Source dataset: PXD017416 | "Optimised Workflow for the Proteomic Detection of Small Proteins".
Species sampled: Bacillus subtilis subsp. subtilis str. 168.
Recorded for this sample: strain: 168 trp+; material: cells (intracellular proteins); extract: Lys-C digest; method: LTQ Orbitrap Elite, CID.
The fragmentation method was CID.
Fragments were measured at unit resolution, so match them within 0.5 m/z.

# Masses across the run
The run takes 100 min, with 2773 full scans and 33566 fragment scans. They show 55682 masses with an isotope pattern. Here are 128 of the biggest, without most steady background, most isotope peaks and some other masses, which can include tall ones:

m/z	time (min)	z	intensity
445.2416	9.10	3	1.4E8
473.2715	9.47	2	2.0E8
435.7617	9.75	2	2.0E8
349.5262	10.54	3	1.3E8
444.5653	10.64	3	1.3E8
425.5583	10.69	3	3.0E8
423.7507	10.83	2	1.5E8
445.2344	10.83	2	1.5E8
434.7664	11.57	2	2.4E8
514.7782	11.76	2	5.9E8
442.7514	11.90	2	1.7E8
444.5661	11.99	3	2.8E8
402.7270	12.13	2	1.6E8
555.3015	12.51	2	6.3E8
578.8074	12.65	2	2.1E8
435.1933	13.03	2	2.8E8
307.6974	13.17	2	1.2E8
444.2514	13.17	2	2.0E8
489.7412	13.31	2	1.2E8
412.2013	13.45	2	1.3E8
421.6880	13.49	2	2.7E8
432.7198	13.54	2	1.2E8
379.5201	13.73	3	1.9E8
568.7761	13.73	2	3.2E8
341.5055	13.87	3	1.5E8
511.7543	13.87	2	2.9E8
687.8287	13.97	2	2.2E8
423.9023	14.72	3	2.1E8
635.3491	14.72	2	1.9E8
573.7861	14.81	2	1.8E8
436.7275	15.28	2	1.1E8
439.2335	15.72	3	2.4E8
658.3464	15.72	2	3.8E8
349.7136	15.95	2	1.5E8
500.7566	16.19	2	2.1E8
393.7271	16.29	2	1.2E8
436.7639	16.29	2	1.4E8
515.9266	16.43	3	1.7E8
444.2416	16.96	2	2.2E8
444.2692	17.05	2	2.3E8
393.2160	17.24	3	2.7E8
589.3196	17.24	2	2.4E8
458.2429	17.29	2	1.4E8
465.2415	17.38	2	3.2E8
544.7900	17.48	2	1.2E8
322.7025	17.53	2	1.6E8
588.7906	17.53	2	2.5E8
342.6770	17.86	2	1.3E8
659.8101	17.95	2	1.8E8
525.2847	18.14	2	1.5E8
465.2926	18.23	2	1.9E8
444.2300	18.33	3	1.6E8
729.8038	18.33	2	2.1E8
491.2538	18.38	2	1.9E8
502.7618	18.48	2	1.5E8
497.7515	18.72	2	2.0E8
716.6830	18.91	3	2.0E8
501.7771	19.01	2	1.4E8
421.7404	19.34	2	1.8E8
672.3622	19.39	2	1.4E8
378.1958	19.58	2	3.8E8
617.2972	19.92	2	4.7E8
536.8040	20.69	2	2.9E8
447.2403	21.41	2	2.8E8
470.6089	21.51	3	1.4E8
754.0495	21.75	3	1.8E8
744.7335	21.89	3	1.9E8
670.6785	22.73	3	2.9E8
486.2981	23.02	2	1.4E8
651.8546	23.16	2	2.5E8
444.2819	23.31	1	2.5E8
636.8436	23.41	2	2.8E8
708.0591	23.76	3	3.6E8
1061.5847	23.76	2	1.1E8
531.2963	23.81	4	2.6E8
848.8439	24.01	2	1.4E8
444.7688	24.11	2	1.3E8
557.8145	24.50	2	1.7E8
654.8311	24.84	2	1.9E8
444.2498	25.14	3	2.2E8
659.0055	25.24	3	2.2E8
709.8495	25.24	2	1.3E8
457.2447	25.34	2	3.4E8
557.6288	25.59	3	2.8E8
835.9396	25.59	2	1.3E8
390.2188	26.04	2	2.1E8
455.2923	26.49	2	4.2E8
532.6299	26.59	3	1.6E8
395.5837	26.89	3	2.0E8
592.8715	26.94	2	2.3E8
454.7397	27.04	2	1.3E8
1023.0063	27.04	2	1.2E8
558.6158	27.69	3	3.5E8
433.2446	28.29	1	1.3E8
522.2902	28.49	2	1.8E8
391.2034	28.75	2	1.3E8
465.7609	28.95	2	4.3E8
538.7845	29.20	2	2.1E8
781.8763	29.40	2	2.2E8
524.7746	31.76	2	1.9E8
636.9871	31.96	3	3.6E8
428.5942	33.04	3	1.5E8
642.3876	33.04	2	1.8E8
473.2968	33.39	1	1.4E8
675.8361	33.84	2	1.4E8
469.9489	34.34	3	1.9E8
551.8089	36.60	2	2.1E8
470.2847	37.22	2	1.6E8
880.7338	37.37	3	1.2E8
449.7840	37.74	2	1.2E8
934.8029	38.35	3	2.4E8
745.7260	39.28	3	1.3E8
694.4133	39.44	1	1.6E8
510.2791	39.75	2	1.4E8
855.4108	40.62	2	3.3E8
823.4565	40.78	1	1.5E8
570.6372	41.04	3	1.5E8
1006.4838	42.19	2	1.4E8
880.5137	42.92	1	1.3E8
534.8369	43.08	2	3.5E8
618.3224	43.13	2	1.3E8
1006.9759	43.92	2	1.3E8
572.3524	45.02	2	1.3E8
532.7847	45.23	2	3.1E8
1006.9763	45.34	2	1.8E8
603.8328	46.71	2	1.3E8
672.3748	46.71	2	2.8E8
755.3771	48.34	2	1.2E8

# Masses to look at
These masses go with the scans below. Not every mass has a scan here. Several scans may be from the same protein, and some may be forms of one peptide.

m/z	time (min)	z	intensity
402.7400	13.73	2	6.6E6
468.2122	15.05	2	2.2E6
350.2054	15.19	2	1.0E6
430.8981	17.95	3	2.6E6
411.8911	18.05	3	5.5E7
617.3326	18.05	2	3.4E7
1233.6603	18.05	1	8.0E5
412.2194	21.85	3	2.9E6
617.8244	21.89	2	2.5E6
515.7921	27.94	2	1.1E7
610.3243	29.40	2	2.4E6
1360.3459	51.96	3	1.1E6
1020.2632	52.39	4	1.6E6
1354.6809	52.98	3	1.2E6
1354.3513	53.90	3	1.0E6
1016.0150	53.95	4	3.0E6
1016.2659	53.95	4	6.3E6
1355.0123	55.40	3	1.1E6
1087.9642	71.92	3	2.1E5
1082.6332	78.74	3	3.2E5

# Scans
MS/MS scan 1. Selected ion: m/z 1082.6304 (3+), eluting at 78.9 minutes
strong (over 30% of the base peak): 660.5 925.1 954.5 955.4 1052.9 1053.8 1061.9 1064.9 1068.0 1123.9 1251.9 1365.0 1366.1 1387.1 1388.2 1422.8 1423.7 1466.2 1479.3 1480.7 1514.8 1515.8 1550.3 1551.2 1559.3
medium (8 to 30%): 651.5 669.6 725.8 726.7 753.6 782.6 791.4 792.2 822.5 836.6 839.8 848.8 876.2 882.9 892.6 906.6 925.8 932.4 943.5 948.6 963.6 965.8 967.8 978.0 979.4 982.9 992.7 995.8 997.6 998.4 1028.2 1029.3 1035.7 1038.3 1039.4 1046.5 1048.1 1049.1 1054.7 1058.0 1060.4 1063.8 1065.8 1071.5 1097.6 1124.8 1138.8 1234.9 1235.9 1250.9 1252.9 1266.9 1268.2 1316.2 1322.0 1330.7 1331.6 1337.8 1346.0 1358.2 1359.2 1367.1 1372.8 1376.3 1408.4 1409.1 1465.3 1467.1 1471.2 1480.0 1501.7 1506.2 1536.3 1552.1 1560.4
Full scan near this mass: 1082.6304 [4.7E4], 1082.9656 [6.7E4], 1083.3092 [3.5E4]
Marked peaks: 1052.9 -> y(10), 1123.9 -> y(11) +A, 1366.1 -> y(13) +LQ[Deamidated], 967.8 -> b(9), 1250.9 -> b(12) +GLL, 1337.8 -> b(13) +S, 669.6 -> b(13)^2, 1479.3 -> b(28)^2, 1514.8 -> b(29)^2 +A, 1550.3 -> b(30)^2 +A, 1234.9 -> y(12)-H2O, 1422.8 -> b(27)^2 or y(27)-H2O^2, 1053.8 -> y(10) iso1, 1124.8 -> y(11) iso1, 1235.9 -> y(12)-H2O iso1, 1367.1 -> y(13) iso1
Proposed peptide: ALAELPSREGLLSMLLSVLQ[Deamidated]APVRNLALAAK, probability 40%; or ALAELPSREGLLSMLLSVLQAPVRN[Deamidated]LALAAK, probability 20%; or ALAELPSREGLLSMLLSVLQAPVR[Deamidated]NLALAAK, probability 15%

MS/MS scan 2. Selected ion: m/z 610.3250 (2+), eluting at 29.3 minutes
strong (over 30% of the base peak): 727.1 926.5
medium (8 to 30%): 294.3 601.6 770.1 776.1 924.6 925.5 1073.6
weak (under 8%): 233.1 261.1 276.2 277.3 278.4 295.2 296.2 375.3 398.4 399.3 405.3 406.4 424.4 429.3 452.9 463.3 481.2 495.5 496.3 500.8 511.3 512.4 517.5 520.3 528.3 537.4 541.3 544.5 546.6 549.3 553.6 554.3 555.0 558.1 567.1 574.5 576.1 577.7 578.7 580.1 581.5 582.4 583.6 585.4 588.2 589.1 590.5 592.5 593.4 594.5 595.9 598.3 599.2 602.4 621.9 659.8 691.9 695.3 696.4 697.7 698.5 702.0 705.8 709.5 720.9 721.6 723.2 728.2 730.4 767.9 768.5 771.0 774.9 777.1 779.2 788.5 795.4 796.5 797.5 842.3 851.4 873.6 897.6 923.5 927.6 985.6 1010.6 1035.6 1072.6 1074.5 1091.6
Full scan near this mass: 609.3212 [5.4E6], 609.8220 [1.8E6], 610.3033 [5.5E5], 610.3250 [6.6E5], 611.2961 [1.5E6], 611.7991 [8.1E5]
Marked peaks: no assignments
Proposed peptide: none found

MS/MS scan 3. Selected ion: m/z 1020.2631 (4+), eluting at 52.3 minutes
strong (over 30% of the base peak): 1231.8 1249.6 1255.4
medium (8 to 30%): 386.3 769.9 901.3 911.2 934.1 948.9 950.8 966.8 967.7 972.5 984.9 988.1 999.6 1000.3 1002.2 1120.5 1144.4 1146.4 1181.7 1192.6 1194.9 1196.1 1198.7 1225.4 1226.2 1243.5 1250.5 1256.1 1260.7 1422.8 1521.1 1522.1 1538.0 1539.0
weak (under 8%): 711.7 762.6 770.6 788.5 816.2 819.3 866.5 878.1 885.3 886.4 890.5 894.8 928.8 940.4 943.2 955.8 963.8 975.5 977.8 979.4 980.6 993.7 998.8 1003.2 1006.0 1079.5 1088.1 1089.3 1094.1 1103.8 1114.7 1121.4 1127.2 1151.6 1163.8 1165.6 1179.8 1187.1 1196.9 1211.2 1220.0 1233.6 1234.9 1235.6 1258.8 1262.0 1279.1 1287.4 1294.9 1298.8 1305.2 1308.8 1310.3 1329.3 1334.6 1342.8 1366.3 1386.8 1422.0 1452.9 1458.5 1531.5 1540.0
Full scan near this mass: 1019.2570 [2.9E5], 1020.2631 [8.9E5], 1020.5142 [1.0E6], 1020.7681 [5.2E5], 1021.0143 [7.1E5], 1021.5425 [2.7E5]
Marked peaks: 386.3 -> y(4), 950.8 -> y(19)^2, 1196.1 -> y(23)^2, 1225.4 -> b(22)^2, 1366.3 -> b(25)^2 +PNA, 911.2 -> b(25)^3, 1422.8 -> b(26)^2 +I, 948.9 -> b(26)^3, 972.5 -> b(27)^3 +A, 1198.7 -> b(33)^3, 1231.8 -> b(34)^3 +V, 1255.4 -> b(35)^3 +A, 999.6 -> y(10)-NH3, 1249.6 -> b(35)-H2O^3, 1146.4 -> b(20)^2 or y(11)-NH3
Proposed peptide: NTM[Oxidation]TRRAVEQAELN[Deamidated]GLNDFLTGPNAIAFSTEDVVAPAK, probability 30%; or N[Deamidated]TM[Oxidation]TRRAVEQAELNGLNDFLTGPNAIAFSTEDVVAPAK, probability 5%; or NTM[Oxidation]TRRAVEQ[Deamidated]AELNGLNDFLTGPNAIAFSTEDVVAPAK, probability 5%

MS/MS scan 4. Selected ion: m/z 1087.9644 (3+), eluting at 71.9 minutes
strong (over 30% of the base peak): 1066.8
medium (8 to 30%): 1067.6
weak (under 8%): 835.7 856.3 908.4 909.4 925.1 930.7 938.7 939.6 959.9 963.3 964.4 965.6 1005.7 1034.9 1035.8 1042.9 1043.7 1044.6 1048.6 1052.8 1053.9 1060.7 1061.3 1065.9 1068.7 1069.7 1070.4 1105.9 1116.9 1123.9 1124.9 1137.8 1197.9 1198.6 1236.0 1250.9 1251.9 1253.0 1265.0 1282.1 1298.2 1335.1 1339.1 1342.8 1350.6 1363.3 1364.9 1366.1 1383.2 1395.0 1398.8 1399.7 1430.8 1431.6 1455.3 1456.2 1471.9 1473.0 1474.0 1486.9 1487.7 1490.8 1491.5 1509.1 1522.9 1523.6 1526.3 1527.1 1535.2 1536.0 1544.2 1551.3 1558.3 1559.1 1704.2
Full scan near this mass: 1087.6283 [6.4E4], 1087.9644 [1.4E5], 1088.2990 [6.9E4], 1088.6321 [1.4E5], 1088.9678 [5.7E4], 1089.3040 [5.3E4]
Marked peaks: 1052.8 -> y(10), 1123.9 -> y(11) +A, 1251.9 -> y(12) +Q, 959.9 -> y(27)^3, 1069.7 -> b(20)^2, 1486.9 -> b(28)^2, 1558.3 -> b(30)^2 +AA, 938.7 -> y(9)-NH3, 939.6 -> y(9)-NH3 iso1, 1053.9 -> y(10) iso1, 1124.9 -> y(11) iso1, 1253.0 -> y(12) iso1
Proposed peptide: ALAELPSREGLLSM[Oxidation]LLSVLQAPVRNLALAAK with an M+1 precursor, probability 70%; or ALAELPSREGLLSM[Oxidation]LLSVLQ[Deamidated]APVRNLALAAK, probability 5%

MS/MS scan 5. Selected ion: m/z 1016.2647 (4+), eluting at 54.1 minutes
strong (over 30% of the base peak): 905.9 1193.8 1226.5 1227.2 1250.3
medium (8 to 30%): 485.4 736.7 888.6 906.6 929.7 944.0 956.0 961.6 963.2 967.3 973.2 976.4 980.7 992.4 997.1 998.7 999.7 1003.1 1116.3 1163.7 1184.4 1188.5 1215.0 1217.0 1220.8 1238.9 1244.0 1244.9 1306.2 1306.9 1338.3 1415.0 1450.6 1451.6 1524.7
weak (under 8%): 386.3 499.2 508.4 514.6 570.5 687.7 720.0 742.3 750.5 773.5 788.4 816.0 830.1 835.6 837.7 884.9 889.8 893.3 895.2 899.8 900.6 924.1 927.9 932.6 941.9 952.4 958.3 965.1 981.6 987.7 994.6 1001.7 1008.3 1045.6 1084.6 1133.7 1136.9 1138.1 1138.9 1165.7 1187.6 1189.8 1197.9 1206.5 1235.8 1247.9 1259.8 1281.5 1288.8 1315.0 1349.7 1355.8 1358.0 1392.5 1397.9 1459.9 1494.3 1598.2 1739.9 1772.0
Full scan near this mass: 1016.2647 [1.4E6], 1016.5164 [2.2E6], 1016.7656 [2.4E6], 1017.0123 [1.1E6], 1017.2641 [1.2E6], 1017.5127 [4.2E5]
Marked peaks: 386.3 -> y(4), 485.4 -> y(5) +V, 929.7 -> y(9), 1163.7 -> y(11) +FS, 1338.3 -> y(26)^2, 1187.6 -> b(10), 1188.5 -> b(21)^2, 1217.0 -> b(22)^2 +G, 905.9 -> b(25)^3 +PNA, 1415.0 -> b(26)^2 +I, 1450.6 -> b(27)^2 +A, 967.3 -> b(27)^3, 1739.9 -> b(32)^2, 1226.5 -> b(34)^3 +VV, 1250.3 -> b(35)^3 +A, 1306.2 -> b(37)^3 +PA, 742.3 -> b(6)-H2O
Proposed peptide: NTMTRRAVEQAELN[Deamidated]GLNDFLTGPNAIAFSTEDVVAPAK, probability 75%; or NTMTRRAVEQAELNGLN[Deamidated]DFLTGPNAIAFSTEDVVAPAK, probability 5%

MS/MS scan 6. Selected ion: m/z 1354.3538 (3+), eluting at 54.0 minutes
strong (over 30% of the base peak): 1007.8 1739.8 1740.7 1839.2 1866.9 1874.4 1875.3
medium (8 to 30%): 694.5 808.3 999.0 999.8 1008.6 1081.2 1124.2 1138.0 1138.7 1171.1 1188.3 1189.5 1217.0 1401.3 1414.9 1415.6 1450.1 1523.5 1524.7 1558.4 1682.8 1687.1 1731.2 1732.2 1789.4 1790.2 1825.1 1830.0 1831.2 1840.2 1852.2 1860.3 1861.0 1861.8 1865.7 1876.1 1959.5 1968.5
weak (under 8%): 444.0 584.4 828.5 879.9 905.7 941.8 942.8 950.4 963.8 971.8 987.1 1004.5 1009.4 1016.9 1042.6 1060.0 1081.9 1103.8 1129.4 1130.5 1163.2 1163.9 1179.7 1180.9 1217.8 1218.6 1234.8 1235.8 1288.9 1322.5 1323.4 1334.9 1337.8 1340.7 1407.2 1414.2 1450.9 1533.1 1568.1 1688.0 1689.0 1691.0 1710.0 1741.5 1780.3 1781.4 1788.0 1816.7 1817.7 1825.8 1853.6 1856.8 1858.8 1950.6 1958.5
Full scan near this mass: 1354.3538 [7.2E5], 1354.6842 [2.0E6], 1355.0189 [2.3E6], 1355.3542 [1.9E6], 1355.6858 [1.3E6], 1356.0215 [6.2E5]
Marked peaks: 584.4 -> y(6), 828.5 -> y(8) +ED, 1234.8 -> y(12), 1687.1 -> y(17), 1788.0 -> y(18) +T, 1337.8 -> y(26)^2, 694.5 -> b(12)^2, 808.3 -> b(14)^2 +LN, 1007.8 -> b(18)^2, 1081.2 -> b(19)^2 +F, 1138.0 -> b(20)^2 +L, 1188.3 -> b(21)^2 +T, 1217.0 -> b(22)^2 +G, 1414.2 -> b(26)^2, 1450.1 -> b(27)^2 +A, 1523.5 -> b(28)^2 +F, 1739.8 -> b(32)^2, 1874.4 -> b(35)^2 +VVA, 1688.0 -> y(17) iso1
Proposed peptide: NTMTRRAVEQAELNGLNDFLTGPNAIAFSTEDVVAPAK, probability 90%

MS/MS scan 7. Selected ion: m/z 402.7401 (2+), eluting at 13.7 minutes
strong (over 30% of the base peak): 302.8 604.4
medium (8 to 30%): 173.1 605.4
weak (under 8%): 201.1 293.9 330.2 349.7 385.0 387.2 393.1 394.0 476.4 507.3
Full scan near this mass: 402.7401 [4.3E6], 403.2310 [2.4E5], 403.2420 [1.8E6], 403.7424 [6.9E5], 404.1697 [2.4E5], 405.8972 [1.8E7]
Marked peaks: no assignments
Proposed peptide: no confident match

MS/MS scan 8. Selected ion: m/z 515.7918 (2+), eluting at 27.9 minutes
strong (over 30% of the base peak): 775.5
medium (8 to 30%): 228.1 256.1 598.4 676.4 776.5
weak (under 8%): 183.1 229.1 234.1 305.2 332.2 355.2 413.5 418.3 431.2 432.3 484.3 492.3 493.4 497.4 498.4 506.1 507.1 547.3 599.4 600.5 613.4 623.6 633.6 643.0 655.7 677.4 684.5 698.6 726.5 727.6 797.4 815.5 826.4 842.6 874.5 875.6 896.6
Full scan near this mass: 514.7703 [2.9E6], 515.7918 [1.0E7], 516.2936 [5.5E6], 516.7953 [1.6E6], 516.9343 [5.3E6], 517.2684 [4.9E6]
Marked peaks: 234.1 -> y(2) +SK, 305.2 -> y(3) +A, 547.3 -> y(5) +EI, 676.4 -> y(6) +E, 775.5 -> y(7) +V, 874.5 -> y(8) +V, 256.1 -> b(2) +[Carbamidomethyl]-VV, 355.2 -> b(3) +V, 484.3 -> b(4) +E, 613.4 -> b(5) +E, 726.5 -> b(6) +I, 797.4 -> b(7) +A, 228.1 -> a(2), 677.4 -> y(6) iso1, 727.6 -> b(6) iso1, 776.5 -> y(7) iso1, 875.6 -> y(8) iso1
Proposed peptide: [Carbamidomethyl]-VVVEEIASK, probability 80%

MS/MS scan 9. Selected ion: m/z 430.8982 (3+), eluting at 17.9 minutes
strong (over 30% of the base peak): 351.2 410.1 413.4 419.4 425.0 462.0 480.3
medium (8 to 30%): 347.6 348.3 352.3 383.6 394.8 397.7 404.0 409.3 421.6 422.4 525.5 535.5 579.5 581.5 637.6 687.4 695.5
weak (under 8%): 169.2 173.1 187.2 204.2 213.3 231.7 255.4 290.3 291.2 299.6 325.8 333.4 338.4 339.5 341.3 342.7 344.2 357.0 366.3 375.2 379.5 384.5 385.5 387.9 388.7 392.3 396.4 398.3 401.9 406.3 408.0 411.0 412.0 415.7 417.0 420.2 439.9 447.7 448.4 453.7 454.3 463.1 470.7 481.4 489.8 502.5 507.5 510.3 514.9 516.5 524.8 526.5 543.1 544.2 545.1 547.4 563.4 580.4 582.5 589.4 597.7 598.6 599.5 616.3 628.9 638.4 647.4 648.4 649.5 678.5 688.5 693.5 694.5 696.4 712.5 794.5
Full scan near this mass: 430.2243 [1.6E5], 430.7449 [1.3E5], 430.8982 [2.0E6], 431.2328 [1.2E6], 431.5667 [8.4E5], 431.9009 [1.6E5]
Marked peaks: no assignments
Proposed peptide: not identified

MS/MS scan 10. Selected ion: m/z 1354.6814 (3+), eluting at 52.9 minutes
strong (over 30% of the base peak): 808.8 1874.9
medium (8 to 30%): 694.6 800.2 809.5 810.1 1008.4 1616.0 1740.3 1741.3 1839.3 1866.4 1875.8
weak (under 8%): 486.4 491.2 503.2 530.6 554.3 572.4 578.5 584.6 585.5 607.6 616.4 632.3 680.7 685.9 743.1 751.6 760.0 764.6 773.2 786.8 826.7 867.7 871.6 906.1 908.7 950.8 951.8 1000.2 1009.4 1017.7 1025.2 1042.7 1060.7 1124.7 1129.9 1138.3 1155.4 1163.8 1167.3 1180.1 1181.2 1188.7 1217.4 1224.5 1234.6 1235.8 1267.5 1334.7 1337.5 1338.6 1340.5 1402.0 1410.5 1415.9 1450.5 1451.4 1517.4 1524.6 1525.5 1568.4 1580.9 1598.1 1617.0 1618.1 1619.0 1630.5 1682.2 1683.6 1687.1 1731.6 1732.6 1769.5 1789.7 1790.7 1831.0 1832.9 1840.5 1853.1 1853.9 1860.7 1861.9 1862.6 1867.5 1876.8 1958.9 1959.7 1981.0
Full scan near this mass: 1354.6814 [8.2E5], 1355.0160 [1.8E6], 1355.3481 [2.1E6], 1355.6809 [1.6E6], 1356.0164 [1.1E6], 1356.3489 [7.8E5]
Marked peaks: 1234.6 -> y(12), 694.6 -> b(12)^2, 1616.0 -> b(14) +LN[Deamidated], 808.8 -> b(14)^2, 1008.4 -> b(18)^2, 1138.3 -> b(20)^2 +FL, 1188.7 -> b(21)^2 +T, 1450.5 -> b(27)^2, 1839.3 -> b(34)^2, 1235.8 -> y(12) iso1, 1617.0 -> b(14) iso1
Proposed peptide: NTMTRRAVEQAELN[Deamidated]GLNDFLTGPNAIAFSTEDVVAPAK, probability 40%; or N[Deamidated]TMTRRAVEQAELNGLNDFLTGPNAIAFSTEDVVAPAK, probability 25%; or NTMTRRAVEQ[Deamidated]AELNGLNDFLTGPNAIAFSTEDVVAPAK, probability 15%

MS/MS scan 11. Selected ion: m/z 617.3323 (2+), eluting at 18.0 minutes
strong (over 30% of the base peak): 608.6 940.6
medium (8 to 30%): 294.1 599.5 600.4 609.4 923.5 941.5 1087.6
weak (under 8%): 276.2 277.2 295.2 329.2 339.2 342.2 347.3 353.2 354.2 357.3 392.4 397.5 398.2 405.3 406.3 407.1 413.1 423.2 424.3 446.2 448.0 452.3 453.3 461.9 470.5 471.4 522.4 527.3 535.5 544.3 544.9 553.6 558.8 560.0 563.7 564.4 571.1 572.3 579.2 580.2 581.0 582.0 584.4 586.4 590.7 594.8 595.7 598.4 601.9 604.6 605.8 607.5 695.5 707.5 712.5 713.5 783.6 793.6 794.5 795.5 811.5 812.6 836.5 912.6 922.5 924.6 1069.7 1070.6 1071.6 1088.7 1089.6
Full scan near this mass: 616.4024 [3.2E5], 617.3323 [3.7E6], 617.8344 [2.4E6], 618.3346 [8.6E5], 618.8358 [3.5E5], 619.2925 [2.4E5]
Marked peaks: 294.1 -> y(2) +FK, 423.2 -> y(3) +E, 522.4 -> y(4) +V, 598.4 -> b(5), 712.5 -> b(6) +N, 811.5 -> b(7) +V, 940.6 -> b(8) +E, 1087.6 -> b(9) +F, 276.2 -> y(2)-H2O, 405.3 -> y(3)-H2O, 794.5 -> b(7)-NH3, 922.5 -> b(8)-H2O, 923.5 -> b(8)-NH3, 1070.6 -> b(9)-NH3, 783.6 -> a(7), 608.6 -> prec-H2O^2, 713.5 -> b(6) iso1, 795.5 -> b(7)-NH3 iso1, 812.6 -> b(7) iso1, 924.6 -> b(8)-NH3 iso1, 941.5 -> b(8) iso1, 1071.6 -> b(9)-NH3 iso1
Proposed peptide: QLREANVEFK, probability 99%

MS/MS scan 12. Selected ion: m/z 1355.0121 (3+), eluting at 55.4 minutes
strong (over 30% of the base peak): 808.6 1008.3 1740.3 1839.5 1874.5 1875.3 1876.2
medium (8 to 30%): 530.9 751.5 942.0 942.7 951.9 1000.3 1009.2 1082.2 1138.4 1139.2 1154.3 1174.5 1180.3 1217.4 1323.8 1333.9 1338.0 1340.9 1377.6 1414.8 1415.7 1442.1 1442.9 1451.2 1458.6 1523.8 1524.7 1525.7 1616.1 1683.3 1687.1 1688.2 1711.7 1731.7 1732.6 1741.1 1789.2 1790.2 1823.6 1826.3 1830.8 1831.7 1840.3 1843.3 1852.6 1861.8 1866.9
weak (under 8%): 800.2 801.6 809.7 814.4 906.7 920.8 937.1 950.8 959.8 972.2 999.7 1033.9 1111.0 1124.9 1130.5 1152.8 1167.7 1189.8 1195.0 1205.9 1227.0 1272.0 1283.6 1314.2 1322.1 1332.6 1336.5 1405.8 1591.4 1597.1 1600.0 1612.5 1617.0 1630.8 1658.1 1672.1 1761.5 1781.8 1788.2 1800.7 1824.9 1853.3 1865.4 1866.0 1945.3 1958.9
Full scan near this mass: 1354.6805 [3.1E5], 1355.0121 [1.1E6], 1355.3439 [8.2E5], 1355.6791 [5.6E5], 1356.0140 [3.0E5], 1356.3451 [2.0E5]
Marked peaks: 1687.1 -> y(17), 1616.1 -> y(31)^2, 530.9 -> b(9)^2, 751.5 -> b(13)^2, 808.6 -> b(14)^2 +N[Deamidated], 1008.3 -> b(18)^2, 1415.7 -> b(26)^2, 1451.2 -> b(27)^2 +A, 1683.3 -> b(31)^2, 1740.3 -> b(32)^2 +D, 1839.5 -> b(34)^2 +VV, 1875.3 -> b(35)^2 +A, 1958.9 -> b(37)^2 +PA, 814.4 -> b(7)-H2O, 1180.3 -> b(21)-H2O^2, 1314.2 -> b(24)-H2O^2, 1866.0 -> b(35)-H2O^2, 942.0 -> y(19)-H2O^2 or b(17)-H2O^2, 1082.2 -> y(21)^2 or b(19)^2, 1217.4 -> b(22)^2 or y(12)-NH3, 1688.2 -> y(17) iso1
Proposed peptide: N[Deamidated]TMTRRAVEQAELN[Deamidated]GLNDFLTGPNAIAFSTEDVVAPAK, probability 40%; or NTMTRRAVEQ[Deamidated]AELN[Deamidated]GLNDFLTGPNAIAFSTEDVVAPAK, probability 20%; or N[Deamidated]TMTRRAVEQAELNGLNDFLTGPNAIAFSTEDVVAPAK with an M+1 precursor, probability 10%; or N[Deamidated]TMTRRAVEQAELNGLN[Deamidated]DFLTGPNAIAFSTEDVVAPAK, probability 5%

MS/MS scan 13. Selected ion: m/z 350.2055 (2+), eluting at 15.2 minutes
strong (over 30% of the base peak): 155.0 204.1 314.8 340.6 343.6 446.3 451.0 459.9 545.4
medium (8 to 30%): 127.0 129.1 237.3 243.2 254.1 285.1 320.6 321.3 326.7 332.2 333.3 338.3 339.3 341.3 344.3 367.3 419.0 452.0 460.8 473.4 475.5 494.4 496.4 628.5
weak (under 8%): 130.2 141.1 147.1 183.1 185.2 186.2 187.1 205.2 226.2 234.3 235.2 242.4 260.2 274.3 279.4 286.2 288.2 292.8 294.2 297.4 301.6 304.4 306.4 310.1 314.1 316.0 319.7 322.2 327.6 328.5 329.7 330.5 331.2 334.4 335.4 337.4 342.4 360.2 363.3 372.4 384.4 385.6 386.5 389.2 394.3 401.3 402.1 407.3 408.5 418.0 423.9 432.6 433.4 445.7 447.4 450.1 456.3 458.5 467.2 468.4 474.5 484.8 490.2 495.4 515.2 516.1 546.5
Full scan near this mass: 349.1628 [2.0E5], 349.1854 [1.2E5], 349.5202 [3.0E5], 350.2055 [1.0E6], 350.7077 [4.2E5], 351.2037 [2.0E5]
Marked peaks: 147.1 -> y(1) +K, 204.1 -> y(2) +G, 446.3 -> y(4) +IE, 545.4 -> y(5) +V, 155.0 -> b(2) +[Delta:H(2)C(2)]-AG, 254.1 -> b(3) +V, 367.3 -> b(4) +I, 496.4 -> b(5) +E, 129.1 -> y(1)-H2O, 127.0 -> a(2), 341.3 -> prec-H2O^2, 447.4 -> y(4) iso1, 546.5 -> y(5) iso1
Proposed peptide: [Delta:H(2)C(2)]-AGVIEGK, probability 85%

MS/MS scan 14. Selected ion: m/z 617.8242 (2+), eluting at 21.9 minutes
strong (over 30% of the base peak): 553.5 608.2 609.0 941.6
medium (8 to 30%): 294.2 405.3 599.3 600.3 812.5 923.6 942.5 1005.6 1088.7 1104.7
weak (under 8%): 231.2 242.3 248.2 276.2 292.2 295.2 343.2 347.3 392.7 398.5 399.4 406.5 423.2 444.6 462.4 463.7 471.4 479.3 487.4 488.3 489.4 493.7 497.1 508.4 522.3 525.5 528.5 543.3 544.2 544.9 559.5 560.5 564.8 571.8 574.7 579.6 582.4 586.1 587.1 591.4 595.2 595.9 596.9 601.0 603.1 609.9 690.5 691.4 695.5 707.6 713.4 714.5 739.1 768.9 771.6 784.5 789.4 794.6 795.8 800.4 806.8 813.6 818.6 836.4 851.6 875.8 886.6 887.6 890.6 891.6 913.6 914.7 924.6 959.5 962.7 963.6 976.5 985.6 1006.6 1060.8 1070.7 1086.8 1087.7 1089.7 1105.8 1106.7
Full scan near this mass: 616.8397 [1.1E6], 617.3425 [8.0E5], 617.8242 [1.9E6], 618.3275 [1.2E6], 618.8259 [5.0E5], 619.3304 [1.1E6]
Relative to scan 11, the neutral mass is about 0.98 Da heavier. The peaks in common include that scan's y(2), y(3) and y(4).
Marked peaks: 294.2 -> y(2) +FK, 423.2 -> y(3) +E, 522.3 -> y(4) +V, 836.4 -> y(7) +EAN, 553.5 -> y(9)^2 +LR, 599.3 -> b(5), 713.4 -> b(6) +N, 812.5 -> b(7) +V, 941.6 -> b(8) +E, 276.2 -> y(2)-H2O, 405.3 -> y(3)-H2O, 582.4 -> b(5)-NH3, 923.6 -> b(8)-H2O, 1088.7 -> b(9) or y(9)-NH3, 609.0 -> prec-H2O^2, 714.5 -> b(6) iso1, 813.6 -> b(7) iso1, 942.5 -> b(8) iso1
Proposed peptide: Q[Deamidated]LREANVEFK, probability 90%

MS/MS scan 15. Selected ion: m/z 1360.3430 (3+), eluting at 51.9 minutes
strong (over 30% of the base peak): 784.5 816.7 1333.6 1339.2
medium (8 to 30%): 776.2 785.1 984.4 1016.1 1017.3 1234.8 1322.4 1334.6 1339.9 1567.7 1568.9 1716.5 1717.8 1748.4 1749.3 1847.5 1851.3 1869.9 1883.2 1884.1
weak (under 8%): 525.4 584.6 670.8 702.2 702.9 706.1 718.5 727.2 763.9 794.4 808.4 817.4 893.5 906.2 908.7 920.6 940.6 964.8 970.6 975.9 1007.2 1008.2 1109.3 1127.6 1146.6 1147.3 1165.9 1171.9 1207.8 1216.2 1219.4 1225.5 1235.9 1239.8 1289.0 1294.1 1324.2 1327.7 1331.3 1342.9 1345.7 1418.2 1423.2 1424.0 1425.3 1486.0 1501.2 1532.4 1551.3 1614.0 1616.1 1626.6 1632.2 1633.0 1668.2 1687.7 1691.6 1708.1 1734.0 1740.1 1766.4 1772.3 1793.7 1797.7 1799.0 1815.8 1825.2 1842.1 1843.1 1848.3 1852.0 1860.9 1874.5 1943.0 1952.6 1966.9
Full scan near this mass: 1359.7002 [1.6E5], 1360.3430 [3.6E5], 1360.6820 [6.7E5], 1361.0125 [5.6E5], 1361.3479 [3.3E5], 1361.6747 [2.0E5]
Marked peaks: 1234.8 -> y(12), 1567.7 -> y(30)^2, 776.2 -> b(6), 816.7 -> b(14)^2, 1225.5 -> b(22)^2, 1423.2 -> b(26)^2, 1748.4 -> b(32)^2, 1797.7 -> b(33)^2 +V, 1847.5 -> b(34)^2 +V, 1883.2 -> b(35)^2 +A, 1966.9 -> b(37)^2 +PA, 1235.9 -> y(12) iso1
Proposed peptide: NTM[Oxidation]TRRAVEQ[Deamidated]AELN[Deamidated]GLNDFLTGPNAIAFSTEDVVAPAK, probability 25%; or N[Deamidated]TM[Oxidation]TRRAVEQAELN[Deamidated]GLNDFLTGPNAIAFSTEDVVAPAK, probability 25%; or NTM[Oxidation]TRRAVEQAELN[Deamidated]GLNDFLTGPN[Deamidated]AIAFSTEDVVAPAK, probability 10%; or NTM[Oxidation]TRRAVEQAELN[Deamidated]GLN[Deamidated]DFLTGPNAIAFSTEDVVAPAK, probability 10%

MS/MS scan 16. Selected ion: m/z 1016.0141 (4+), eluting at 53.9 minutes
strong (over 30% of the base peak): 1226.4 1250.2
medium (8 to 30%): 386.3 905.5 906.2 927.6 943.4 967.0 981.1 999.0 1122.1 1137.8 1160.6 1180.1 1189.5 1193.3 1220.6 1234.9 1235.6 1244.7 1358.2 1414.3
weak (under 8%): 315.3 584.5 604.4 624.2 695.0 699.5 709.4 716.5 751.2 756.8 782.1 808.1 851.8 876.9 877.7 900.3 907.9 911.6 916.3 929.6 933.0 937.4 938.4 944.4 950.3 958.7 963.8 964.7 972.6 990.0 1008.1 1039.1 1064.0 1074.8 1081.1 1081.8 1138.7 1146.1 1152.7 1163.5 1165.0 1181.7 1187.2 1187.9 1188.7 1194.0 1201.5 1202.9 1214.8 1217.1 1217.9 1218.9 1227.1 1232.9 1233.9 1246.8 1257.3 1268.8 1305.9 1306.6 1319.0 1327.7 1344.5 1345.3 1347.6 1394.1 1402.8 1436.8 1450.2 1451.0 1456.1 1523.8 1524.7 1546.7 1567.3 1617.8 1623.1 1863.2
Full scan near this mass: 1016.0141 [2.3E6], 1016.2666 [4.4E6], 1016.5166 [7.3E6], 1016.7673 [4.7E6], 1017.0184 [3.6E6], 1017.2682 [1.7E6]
The same neutral mass as scan 6, in a different charge state and at about the same time. Recurring here: that scan's b(19)^2, b(20)^2, b(26)^2, y(6) and y(12).
Marked peaks: 315.3 -> y(3) +PAK, 386.3 -> y(4) +A, 584.5 -> y(6) +VV, 699.5 -> y(7) +D, 929.6 -> y(9) +TE, 1163.5 -> y(11) +FS, 1234.9 -> y(12) +A, 604.4 -> b(5), 1081.1 -> b(19)^2, 1137.8 -> b(20)^2 +L, 905.5 -> b(25)^3, 1414.3 -> b(26)^2 +I, 943.4 -> b(26)^3, 967.0 -> b(27)^3 +A, 1193.3 -> b(33)^3, 1226.4 -> b(34)^3 +V, 911.6 -> y(9)-H2O
Proposed peptide: NTMTRRAVEQAELNGLNDFLTGPNAIAFSTEDVVAPAK, probability 98%

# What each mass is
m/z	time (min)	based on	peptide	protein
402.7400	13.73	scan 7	unknown	-
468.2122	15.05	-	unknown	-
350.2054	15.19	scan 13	[Delta:H(2)C(2)]-AGVIEGK	rplJ
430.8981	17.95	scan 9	unknown	-
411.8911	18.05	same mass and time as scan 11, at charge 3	QLREANVEFK	rplJ
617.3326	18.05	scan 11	QLREANVEFK	rplJ
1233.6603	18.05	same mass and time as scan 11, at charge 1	QLREANVEFK	rplJ
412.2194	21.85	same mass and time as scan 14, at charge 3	Q[Deamidated]LREANVEFK	rplJ
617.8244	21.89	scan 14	Q[Deamidated]LREANVEFK	rplJ
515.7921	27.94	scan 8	[Carbamidomethyl]-VVVEEIASK (uncertain)	rplJ, if the peptide is right
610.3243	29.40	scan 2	unknown	-
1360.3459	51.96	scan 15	NTM[Oxidation]TRRAVEQ[Deamidated]AELN[Deamidated]GLNDFLTGPNAIAFSTEDVVAPAK (only a guess)	rplJ, if the peptide is right
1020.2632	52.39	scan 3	NTM[Oxidation]TRRAVEQAELN[Deamidated]GLNDFLTGPNAIAFSTEDVVAPAK (only a guess)	rplJ, if the peptide is right
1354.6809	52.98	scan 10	NTMTRRAVEQAELN[Deamidated]GLNDFLTGPNAIAFSTEDVVAPAK (only a guess)	rplJ, if the peptide is right
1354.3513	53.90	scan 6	NTMTRRAVEQAELNGLNDFLTGPNAIAFSTEDVVAPAK	rplJ
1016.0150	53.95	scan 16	NTMTRRAVEQAELNGLNDFLTGPNAIAFSTEDVVAPAK	rplJ
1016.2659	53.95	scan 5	NTMTRRAVEQAELN[Deamidated]GLNDFLTGPNAIAFSTEDVVAPAK (uncertain)	rplJ, if the peptide is right
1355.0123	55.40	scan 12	N[Deamidated]TMTRRAVEQAELN[Deamidated]GLNDFLTGPNAIAFSTEDVVAPAK (only a guess)	rplJ, if the peptide is right
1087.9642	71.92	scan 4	ALAELPSREGLLSM[Oxidation]LLSVLQAPVRNLALAAK with an M+1 precursor (uncertain)	rplJ, if the peptide is right
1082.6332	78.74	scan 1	ALAELPSREGLLSMLLSVLQ[Deamidated]APVRNLALAAK (only a guess)	rplJ, if the peptide is right

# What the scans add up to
- Scans 6, 11, 13, 14 and 16: 3 peptides of Large ribosomal subunit protein uL10 (rplJ, P42923). These scans cover residues 44-53, 57-94 and 110-116 of its 166 residues. Scans 1, 3, 4, 5, 8, 10, 12 and 15 may belong here too.